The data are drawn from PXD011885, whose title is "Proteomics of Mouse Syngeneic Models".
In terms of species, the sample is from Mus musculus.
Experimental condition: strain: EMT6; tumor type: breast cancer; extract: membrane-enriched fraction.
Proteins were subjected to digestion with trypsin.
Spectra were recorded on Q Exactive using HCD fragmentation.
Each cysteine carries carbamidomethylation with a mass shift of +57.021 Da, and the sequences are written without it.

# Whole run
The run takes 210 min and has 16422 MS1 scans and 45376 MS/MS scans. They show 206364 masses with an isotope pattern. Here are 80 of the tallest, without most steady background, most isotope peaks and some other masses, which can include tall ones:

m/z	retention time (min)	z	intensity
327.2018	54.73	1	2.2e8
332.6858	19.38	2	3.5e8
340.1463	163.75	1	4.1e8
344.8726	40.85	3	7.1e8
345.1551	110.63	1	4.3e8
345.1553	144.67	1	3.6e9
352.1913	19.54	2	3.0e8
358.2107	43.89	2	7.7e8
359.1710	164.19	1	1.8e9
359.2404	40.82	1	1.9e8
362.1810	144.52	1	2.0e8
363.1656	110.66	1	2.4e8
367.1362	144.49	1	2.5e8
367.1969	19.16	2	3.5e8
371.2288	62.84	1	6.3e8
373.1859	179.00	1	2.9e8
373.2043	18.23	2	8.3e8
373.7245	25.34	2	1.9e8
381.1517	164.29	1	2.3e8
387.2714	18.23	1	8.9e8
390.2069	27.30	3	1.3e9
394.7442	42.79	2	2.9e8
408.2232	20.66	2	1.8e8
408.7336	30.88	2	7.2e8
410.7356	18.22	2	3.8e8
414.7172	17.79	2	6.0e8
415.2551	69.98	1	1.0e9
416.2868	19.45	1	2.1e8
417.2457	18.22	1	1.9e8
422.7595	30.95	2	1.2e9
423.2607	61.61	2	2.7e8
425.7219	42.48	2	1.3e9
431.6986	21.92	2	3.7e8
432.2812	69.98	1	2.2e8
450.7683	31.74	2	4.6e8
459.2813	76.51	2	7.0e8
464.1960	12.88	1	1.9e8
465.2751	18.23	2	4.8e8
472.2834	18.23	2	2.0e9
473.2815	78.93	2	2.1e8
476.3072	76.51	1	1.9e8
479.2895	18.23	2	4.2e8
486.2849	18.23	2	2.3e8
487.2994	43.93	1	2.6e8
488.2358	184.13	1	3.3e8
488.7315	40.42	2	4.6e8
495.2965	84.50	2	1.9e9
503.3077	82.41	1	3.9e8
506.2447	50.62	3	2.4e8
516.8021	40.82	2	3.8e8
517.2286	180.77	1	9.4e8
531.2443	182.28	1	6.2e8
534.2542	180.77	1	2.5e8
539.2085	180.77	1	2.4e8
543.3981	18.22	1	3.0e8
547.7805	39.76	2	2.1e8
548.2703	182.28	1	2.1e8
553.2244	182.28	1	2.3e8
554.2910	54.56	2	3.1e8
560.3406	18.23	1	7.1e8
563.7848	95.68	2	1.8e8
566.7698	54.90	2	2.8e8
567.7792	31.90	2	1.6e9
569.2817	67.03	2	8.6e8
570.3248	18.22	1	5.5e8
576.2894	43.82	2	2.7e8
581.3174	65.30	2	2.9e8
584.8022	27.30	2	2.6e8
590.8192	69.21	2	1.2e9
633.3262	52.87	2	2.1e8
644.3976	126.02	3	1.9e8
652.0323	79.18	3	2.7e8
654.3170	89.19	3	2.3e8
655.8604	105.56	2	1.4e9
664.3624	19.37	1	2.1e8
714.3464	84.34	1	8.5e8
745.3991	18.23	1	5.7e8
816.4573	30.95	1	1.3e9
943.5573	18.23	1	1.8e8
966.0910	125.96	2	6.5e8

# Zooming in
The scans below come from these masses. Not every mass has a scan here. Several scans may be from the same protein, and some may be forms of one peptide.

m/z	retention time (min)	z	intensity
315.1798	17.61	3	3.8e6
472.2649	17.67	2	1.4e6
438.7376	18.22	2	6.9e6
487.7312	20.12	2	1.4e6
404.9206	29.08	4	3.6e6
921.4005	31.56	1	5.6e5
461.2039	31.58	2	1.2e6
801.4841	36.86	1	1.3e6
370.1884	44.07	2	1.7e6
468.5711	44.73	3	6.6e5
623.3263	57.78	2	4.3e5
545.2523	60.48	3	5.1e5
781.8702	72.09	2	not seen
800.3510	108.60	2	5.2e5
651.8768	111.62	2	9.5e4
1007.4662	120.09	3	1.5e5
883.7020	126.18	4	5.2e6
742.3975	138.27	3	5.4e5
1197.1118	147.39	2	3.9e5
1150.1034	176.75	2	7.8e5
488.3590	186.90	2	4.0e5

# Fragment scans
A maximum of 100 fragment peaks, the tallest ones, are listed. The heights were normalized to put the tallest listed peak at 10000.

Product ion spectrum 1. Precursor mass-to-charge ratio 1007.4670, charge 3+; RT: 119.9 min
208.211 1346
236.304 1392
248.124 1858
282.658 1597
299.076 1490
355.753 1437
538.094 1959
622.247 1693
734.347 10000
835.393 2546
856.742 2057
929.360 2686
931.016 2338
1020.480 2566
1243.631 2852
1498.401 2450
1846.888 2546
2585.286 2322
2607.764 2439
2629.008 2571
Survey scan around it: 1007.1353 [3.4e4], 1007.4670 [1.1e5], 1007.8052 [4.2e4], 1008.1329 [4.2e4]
Potential peptides: {"SQPTPGYFTDDQTLDFLLQTQDGDGMK isolated at M+2": "low, 55%", "LEKPNEGYLEFFVDCSANATPEFEGR isolated at M+1": "very low, 15%", "something else": "very low, 30%"}
More than one peptide fits the precursor and some of the fragments.
Peak identities (first sequence):
622.247: y6
734.347: y13++
1020.480: y18++

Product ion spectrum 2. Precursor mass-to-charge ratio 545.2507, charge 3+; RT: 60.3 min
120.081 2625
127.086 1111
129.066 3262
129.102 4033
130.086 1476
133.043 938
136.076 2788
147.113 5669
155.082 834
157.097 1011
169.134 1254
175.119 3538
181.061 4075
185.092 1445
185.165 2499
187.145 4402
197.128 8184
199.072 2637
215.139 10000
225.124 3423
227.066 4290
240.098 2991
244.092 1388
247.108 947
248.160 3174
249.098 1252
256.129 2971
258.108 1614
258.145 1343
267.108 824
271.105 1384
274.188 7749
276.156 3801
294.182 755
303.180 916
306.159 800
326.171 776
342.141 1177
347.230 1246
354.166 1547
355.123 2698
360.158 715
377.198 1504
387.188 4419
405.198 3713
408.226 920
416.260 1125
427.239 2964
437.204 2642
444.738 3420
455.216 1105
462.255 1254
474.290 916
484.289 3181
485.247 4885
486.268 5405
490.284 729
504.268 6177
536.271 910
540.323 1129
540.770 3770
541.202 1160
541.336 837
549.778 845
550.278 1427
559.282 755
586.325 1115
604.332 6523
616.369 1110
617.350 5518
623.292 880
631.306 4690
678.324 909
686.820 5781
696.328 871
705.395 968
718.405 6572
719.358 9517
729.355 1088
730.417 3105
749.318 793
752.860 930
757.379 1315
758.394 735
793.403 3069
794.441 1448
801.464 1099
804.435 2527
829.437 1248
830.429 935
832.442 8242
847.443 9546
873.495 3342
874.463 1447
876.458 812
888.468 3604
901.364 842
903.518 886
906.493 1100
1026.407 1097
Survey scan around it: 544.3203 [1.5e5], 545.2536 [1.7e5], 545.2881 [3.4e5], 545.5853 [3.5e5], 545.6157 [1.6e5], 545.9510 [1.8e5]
Potential peptides: {"EDQYEHLDAADVTK": "very high, 99%"}
Peak identities:
147.113: y1
248.160: y2
347.230: y3
462.255: y4
604.332: y6
719.358: y7
832.442: y8
485.247: y9++
549.778: y10++
631.306: y11++
752.860: y13++
129.102: y1-H2O
130.086: y1-NH3
258.145: y5-H2O++
586.325: y6-H2O
540.770: y10-H2O++
686.820: y12-NH3++
227.066: b2-H2O
355.123: b3-H2O
258.108: internal-DAA
387.188: internal-ADVT
136.076: imm Y

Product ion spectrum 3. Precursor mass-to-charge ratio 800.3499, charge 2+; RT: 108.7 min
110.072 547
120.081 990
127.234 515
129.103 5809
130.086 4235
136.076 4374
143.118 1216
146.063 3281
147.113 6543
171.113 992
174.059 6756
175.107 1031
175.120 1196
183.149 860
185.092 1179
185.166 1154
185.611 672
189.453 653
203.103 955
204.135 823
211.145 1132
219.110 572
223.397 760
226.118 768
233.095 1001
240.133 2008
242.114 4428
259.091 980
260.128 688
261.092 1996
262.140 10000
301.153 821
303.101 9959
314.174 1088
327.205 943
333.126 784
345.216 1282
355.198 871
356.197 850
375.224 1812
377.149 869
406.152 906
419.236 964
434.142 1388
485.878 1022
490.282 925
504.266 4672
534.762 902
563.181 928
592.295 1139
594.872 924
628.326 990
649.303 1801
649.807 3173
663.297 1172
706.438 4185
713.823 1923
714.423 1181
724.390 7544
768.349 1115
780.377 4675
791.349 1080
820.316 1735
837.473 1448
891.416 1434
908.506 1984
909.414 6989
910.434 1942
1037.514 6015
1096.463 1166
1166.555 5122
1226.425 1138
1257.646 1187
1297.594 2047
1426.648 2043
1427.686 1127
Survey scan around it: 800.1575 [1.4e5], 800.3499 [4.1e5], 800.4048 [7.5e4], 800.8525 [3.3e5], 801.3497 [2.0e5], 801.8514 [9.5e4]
Potential peptides: {"[+42.0106]-MEMEKEFEEIDK": "very high, 99%"}
Peak identities:
147.113: y1
262.140: y2
375.224: y3
504.266: y4
780.377: y6
909.414: y7
1037.514: y8
1166.555: y9
1297.594: y10
649.303: y10++
1426.648: y11
713.823: y11++
174.059: b1
303.101: b2
434.142: b3
563.181: b4
820.316: b6
129.103: y1-H2O
130.086: y1-NH3
891.416: y7-H2O
146.063: a1
791.349: prec-H2O++
233.095: internal-EM-CO
259.091: internal-EE
261.092: internal-EM
120.081: imm F
Another precursor seems to contribute: TTGIVLDSGDGVTHNVPIYEGYALPHAIMR (4+), giving y1 175.120, b2 203.103, y4 490.282, y6 724.390, y7 837.473, y11 1257.646

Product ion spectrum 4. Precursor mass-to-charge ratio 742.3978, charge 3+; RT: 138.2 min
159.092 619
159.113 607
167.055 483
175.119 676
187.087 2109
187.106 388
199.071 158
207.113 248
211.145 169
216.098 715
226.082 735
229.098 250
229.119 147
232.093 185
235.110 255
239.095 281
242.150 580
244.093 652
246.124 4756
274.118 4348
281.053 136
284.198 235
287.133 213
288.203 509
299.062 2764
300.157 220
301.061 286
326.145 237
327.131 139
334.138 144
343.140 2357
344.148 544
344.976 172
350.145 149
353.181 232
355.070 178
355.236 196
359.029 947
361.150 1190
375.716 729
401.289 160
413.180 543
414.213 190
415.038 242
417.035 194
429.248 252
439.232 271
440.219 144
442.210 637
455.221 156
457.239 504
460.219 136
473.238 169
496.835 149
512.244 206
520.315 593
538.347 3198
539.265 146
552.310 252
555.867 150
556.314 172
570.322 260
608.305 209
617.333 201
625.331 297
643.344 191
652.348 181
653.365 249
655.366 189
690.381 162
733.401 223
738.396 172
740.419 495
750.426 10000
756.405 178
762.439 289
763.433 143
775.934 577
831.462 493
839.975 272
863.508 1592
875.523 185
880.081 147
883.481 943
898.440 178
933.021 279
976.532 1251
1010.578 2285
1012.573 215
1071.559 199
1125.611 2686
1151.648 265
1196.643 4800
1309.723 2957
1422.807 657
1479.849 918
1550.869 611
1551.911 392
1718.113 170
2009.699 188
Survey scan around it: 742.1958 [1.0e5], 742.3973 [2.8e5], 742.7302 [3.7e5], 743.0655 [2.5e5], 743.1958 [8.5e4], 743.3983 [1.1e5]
Potential peptides: {"SWSVSQAGLLADFIPDHLLR": "very high, 99%"}
Peak identities:
175.119: y1
288.203: y2
401.289: y3
538.347: y4
750.426: y6
375.716: y6++
863.508: y7
1010.578: y8
1125.611: y9
1196.643: y10
1309.723: y11
655.366: y11++
1422.807: y12
740.419: y13++
1550.869: y14
775.934: y14++
839.975: y15++
883.481: y16++
933.021: y17++
976.532: y18++
274.118: b2
361.150: b3
460.219: b4
733.401: y6-NH3
831.462: y15-NH3++
343.140: b3-H2O
442.210: b4-H2O
898.440: b9-H2O
246.124: a2
159.113: internal-SV-CO
187.106: internal-SV
211.145: internal-IP
216.098: internal-SQ
242.150: internal-AGL
284.198: internal-GLL
287.133: internal-SQA
300.157: internal-LAD
334.138: internal-ADF
350.145: internal-PDH
355.236: internal-AGLL
473.238: internal-DFIP
159.092: imm W

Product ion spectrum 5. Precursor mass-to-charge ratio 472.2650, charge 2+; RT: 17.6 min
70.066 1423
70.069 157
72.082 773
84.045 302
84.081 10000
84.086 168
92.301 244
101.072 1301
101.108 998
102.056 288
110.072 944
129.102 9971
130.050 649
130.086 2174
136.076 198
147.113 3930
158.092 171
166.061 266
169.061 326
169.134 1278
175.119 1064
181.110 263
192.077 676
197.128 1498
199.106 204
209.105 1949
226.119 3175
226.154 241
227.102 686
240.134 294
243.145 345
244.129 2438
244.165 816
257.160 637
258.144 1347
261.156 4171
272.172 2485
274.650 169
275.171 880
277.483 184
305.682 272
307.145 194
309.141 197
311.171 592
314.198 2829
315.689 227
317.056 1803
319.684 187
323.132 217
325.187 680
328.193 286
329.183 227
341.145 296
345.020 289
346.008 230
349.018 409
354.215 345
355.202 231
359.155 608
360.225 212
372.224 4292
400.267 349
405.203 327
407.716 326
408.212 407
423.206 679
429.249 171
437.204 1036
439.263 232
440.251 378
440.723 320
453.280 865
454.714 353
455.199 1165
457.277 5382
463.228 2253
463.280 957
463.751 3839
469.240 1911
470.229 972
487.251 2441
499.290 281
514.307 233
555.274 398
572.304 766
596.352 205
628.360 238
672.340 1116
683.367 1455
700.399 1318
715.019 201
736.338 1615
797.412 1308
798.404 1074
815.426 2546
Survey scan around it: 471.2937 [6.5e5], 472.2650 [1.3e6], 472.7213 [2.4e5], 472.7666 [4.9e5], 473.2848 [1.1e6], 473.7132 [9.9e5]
Potential peptides: {"KDKDPVNK": "very high, 99%"}
Peak identities:
147.113: y1
261.156: y2
360.225: y3
457.277: y4
572.304: y5
700.399: y6
815.426: y7
408.212: y7++
244.129: b2
372.224: b3
487.251: b4
683.367: b6
797.412: b7
129.102: y1-H2O
130.086: y1-NH3
243.145: y2-H2O
439.263: y4-H2O
440.251: y4-NH3
555.274: y5-NH3
798.404: y7-NH3
226.119: b2-H2O
227.102: b2-NH3
354.215: b3-H2O
469.240: b4-H2O
470.229: b4-NH3
101.108: a1
463.751: prec-NH3++
169.134: internal-PV-CO
197.128: internal-PV
311.171: internal-PVN
359.155: internal-DKD
70.066: imm P
72.082: imm V
84.081: imm K-NH3

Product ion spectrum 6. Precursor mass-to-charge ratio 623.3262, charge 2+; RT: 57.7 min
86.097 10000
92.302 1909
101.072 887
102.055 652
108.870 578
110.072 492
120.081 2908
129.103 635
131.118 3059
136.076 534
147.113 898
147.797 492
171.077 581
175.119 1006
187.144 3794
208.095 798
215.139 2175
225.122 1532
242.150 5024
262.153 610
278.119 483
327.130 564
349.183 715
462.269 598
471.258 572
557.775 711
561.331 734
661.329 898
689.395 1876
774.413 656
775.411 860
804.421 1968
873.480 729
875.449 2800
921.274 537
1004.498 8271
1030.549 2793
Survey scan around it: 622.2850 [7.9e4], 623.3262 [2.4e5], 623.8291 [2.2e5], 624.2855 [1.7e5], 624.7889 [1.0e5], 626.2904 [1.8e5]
Potential peptides: {"LQEADQVLSSR": "very high, 99%"}
Peak identities:
175.119: y1
262.153: y2
349.183: y3
462.269: y4
561.331: y5
689.395: y6
804.421: y7
875.449: y8
1004.498: y9
242.150: b2
557.775: y10-H2O++
225.122: b2-NH3
86.097: imm L/I
101.072: imm Q
102.055: imm E

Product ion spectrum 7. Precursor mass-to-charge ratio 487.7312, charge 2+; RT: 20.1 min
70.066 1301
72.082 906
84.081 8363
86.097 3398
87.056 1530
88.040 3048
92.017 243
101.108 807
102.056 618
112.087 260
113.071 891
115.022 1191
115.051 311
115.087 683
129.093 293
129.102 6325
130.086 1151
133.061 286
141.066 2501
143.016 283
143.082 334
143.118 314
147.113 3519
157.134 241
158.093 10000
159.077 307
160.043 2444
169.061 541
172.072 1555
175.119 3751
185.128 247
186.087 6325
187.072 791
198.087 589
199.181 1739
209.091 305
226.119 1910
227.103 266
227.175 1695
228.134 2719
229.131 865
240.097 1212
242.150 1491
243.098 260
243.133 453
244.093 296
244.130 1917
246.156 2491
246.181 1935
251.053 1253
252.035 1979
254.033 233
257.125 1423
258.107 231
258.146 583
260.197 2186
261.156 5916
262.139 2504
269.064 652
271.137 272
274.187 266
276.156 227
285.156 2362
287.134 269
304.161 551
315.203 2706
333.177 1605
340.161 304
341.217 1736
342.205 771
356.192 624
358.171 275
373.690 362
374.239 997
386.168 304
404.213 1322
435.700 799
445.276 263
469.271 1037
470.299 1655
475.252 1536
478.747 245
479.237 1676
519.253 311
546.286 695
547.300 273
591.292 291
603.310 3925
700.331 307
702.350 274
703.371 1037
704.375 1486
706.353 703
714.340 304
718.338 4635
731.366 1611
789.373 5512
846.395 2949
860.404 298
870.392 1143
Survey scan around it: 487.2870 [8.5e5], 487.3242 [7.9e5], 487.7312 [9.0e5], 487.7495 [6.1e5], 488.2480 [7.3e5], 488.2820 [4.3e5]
Potential peptides: {"NAADGAAAGEK": "very high, 99%"}
Peak identities:
147.113: y1
276.156: y2
333.177: y3
404.213: y4
475.252: y5
546.286: y6
603.310: y7
718.338: y8
789.373: y9
860.404: y10
186.087: b2
257.125: b3
129.102: y1-H2O
130.086: y1-NH3
258.146: y2-H2O
700.331: y8-H2O
169.061: b2-NH3
240.097: b3-NH3
87.056: a1
158.093: a2
229.131: a3
244.093: internal-ADG
258.107: internal-AAD
84.081: imm K-NH3
88.040: imm D
101.108: imm K
102.056: imm E

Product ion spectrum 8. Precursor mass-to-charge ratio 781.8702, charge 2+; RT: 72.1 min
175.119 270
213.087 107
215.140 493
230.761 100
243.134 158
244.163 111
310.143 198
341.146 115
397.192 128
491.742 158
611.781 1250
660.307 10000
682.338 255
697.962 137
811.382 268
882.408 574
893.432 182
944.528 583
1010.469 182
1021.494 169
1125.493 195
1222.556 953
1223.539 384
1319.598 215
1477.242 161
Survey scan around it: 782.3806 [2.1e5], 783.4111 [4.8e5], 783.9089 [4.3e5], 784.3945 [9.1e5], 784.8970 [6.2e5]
Potential peptides: no reliable match

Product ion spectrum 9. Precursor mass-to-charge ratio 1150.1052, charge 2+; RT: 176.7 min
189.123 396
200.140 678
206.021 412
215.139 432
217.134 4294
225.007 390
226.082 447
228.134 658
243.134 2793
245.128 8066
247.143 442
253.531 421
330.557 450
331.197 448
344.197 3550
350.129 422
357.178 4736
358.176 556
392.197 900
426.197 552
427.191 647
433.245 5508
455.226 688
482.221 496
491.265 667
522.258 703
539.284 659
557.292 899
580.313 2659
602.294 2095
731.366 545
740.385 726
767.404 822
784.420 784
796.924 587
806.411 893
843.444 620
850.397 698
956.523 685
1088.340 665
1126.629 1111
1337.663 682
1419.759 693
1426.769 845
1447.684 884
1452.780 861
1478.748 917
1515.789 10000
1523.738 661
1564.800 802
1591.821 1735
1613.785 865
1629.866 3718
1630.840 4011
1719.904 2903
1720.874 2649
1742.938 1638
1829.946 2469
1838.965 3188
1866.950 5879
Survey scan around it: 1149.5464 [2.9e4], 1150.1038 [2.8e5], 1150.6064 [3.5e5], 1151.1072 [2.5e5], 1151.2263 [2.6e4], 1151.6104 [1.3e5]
Potential peptides: no peptide assigned

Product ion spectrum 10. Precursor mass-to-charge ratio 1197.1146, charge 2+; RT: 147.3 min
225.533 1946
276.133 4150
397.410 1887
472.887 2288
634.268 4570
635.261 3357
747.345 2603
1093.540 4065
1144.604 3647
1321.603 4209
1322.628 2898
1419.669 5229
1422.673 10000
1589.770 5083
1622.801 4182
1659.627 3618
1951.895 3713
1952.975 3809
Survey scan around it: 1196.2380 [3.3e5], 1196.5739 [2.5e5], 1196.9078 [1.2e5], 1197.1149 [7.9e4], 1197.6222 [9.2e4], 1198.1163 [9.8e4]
Potential peptides: {"TALGVSELTVTDLFQAIDQEDK": "low, 60%", "something else": "low, 40%"}
Peak identities:
634.268: y5
747.345: y6
1321.603: y11
1422.673: y12
1622.801: y14

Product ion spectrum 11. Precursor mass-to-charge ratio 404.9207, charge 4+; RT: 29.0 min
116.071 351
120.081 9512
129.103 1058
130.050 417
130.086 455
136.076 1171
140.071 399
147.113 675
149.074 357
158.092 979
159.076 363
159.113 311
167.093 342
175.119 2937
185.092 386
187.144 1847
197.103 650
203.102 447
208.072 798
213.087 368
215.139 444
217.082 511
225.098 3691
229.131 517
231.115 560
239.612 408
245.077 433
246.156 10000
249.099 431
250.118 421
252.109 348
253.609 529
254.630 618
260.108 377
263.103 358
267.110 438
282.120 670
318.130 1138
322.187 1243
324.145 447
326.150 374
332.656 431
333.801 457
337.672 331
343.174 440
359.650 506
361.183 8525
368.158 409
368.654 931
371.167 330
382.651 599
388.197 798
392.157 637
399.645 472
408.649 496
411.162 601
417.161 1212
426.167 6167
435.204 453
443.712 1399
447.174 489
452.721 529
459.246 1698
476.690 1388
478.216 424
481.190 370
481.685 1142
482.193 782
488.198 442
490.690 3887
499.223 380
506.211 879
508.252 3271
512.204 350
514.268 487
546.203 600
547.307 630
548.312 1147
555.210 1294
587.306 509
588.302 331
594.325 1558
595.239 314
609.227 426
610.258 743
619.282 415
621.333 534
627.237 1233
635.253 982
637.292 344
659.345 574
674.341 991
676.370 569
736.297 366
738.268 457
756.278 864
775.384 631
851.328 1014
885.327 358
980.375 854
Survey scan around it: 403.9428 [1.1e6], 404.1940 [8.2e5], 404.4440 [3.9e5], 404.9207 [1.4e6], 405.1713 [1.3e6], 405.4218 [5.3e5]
Potential peptides: {"FEEWCVEMAEMR": "moderate, 75%", "something else": "very low, 25%"}
Peak identities:
175.119: y1
435.204: y3
637.292: y5
851.328: b6
980.375: b7
158.092: y1-NH3
120.081: imm F
Another precursor seems to contribute: TEHNQVETSQHFR (4+), giving y2 322.187, b3 368.158, y3 459.246, y4 587.306, b5 610.258, y5 674.341, y6 775.384

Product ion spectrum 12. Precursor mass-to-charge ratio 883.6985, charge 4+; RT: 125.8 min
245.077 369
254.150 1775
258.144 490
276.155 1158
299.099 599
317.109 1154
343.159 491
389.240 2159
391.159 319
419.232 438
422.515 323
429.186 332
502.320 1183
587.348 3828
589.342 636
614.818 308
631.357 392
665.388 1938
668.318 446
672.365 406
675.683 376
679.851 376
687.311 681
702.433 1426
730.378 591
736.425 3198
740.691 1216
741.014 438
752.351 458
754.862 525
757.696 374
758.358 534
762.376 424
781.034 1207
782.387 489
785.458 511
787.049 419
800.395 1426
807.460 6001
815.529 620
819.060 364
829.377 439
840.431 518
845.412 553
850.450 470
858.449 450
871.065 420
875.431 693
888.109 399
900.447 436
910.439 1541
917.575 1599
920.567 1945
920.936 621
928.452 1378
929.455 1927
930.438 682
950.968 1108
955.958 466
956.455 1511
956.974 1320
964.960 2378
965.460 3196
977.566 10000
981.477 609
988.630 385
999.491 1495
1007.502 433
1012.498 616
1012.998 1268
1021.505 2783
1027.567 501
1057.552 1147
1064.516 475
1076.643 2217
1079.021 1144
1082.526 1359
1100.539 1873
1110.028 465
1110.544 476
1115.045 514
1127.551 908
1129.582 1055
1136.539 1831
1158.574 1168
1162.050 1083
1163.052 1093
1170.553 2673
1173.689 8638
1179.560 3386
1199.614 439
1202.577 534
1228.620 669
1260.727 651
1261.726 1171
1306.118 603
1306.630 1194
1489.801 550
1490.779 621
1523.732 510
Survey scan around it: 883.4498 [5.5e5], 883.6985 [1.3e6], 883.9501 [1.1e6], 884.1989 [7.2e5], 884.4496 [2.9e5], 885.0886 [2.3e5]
Potential peptides: {"ESGYLHIQATKPDTVGCALN[+0.9840]DSPVGLAAYILEK": "high, 95%"}
Peak identities:
276.155: y2
389.240: y3
502.320: y4
665.388: y5
736.425: y6
807.460: y7
977.566: y9
1076.643: y10
1173.689: y11
587.348: y11++
1260.727: y12
1490.779: y14
687.311: b6
800.395: b7
928.452: b8
999.491: b9
1100.539: b10
1228.620: b11
614.818: b11++
929.455: b17++
964.960: b18++
1021.505: b19++
1079.021: b20++
1136.539: b21++
1306.630: b25++
258.144: y2-H2O
782.387: b7-H2O
910.439: b8-H2O
981.477: b9-H2O
1082.526: b10-H2O
1523.732: b14-H2O
762.376: b14-H2O++
840.431: b16-H2O++
920.936: b17-NH3++
955.958: b18-H2O++
1012.498: b19-H2O++
1012.998: b19-NH3++
254.150: internal-PVG
419.232: internal-LAAY
965.460: b18++ 13C

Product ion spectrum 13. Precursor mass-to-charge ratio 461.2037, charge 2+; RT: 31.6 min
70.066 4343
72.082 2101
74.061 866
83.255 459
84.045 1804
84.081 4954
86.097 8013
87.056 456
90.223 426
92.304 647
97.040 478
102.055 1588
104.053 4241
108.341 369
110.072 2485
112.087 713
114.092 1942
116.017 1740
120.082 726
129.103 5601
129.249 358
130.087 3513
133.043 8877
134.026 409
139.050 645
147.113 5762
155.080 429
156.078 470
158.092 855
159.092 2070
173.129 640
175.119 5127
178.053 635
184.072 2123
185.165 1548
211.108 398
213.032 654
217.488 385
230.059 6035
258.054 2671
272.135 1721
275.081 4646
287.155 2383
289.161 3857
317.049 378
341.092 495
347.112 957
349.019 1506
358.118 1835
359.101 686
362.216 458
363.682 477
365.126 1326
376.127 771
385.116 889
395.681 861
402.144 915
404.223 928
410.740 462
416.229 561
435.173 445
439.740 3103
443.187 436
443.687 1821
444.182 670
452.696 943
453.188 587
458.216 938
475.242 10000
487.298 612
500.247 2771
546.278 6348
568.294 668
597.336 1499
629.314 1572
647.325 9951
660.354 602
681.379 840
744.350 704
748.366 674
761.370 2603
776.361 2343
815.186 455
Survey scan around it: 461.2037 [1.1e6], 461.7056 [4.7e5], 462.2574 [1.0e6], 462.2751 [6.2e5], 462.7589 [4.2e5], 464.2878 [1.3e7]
Potential peptides: {"CNTAWNR": "very high, 99%"}
Peak identities:
175.119: y1
289.161: y2
475.242: y3
546.278: y4
647.325: y5
761.370: y6
275.081: b2
376.127: b3
158.092: y1-NH3
272.135: y2-NH3
458.216: y3-NH3
629.314: y5-H2O
258.054: b2-NH3
358.118: b3-H2O
359.101: b3-NH3
133.043: a1
74.061: imm T
87.056: imm N
112.087: imm R-NH3
159.092: imm W

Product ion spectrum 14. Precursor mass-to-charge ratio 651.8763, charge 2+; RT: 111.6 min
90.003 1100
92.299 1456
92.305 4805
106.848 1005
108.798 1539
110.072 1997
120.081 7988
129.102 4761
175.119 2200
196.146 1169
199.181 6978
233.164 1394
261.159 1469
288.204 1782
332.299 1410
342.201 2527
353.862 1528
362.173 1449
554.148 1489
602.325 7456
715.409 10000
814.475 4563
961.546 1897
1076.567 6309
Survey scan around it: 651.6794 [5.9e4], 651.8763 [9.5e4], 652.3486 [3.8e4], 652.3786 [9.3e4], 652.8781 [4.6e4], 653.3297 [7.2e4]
Potential peptides: {"LLDFVLGQEIR": "very high, 99%"}
Peak identities:
175.119: y1
288.204: y2
602.325: y5
715.409: y6
814.475: y7
961.546: y8
1076.567: y9
342.201: b3
199.181: a2
362.173: internal-DFV
120.081: imm F

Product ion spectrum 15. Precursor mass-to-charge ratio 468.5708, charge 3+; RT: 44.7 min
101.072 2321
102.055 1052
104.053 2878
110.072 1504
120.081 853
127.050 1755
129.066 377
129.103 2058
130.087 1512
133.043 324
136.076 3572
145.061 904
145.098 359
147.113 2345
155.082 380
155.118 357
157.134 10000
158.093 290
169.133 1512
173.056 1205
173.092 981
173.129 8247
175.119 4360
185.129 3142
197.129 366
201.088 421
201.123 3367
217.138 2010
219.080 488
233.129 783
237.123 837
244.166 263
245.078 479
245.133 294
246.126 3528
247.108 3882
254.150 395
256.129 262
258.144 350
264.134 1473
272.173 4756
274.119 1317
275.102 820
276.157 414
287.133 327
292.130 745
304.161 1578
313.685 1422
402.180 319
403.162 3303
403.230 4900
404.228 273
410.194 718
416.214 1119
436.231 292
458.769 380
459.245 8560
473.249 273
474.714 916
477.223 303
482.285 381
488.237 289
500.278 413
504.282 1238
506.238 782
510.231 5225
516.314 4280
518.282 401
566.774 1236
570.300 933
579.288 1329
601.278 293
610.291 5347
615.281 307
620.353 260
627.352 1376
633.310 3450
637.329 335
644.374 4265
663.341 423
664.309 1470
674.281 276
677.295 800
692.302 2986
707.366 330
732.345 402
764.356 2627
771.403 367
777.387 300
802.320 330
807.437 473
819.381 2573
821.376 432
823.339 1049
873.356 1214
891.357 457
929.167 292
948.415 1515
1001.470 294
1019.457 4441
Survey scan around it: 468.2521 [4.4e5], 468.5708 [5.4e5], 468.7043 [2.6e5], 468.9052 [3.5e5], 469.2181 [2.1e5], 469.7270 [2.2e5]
Potential peptides: {"ALSIAESCRPGDK": "very high, 99%"}
Peak identities:
147.113: y1
416.214: y4
732.345: y6
819.381: y7
410.194: y7++
948.415: y8
474.714: y8++
1019.457: y9
510.231: y9++
566.774: y10++
610.291: y11++
185.129: b2
129.103: y1-H2O
130.087: y1-NH3
254.150: b3-H2O
157.134: a2
244.166: a3
102.055: imm E
133.043: imm C(cam)

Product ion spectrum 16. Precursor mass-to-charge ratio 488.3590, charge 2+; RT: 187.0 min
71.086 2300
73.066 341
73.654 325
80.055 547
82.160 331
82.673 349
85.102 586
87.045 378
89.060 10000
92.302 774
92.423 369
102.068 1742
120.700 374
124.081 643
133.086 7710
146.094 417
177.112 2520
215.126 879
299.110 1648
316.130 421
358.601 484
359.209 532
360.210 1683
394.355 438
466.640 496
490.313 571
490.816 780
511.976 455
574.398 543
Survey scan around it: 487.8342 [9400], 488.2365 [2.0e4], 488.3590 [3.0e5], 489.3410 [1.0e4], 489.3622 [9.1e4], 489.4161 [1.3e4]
Potential peptides: no confident match

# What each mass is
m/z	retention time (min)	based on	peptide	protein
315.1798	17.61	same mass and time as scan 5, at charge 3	KDKDPVNK	Rps25
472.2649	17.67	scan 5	KDKDPVNK	Rps25
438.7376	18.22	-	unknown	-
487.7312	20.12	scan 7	NAADGAAAGEK	Slc3a2
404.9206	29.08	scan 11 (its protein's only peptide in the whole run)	FEEWCVEMAEMR (uncertain)	Usp48, if the peptide is right (rests on one peptide)
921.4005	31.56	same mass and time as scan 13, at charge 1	CNTAWNR	env
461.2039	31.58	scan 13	CNTAWNR	env
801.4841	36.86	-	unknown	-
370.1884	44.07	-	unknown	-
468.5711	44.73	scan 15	ALSIAESCRPGDK	Sdha
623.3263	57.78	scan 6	LQEADQVLSSR	Golga5
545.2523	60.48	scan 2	EDQYEHLDAADVTK	Hspa4
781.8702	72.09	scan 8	unknown	-
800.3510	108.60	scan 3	[+42.0106]-MEMEKEFEEIDK	Ptpn1
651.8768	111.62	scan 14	LLDFVLGQEIR	Cnnm4
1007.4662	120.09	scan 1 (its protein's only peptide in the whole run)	SQPTPGYFTDDQTLDFLLQTQDGDGMK isolated at M+2 (uncertain)	Fam234b, if the peptide is right (rests on one peptide)
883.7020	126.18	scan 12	ESGYLHIQATKPDTVGCALN[+0.9840]DSPVGLAAYILEK	Ephx1
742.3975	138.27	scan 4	SWSVSQAGLLADFIPDHLLR	Slc3a2
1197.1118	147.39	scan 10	TALGVSELTVTDLFQAIDQEDK (uncertain)	Lpcat1, if the peptide is right
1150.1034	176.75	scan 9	unknown	-
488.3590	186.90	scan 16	unknown	-

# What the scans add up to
- Scans 4 and 7: 2 peptides of Amino acid transporter heavy chain SLC3A2 (Slc3a2, P10852). These scans cover residues 25-35 and 326-345 of its 526 residues.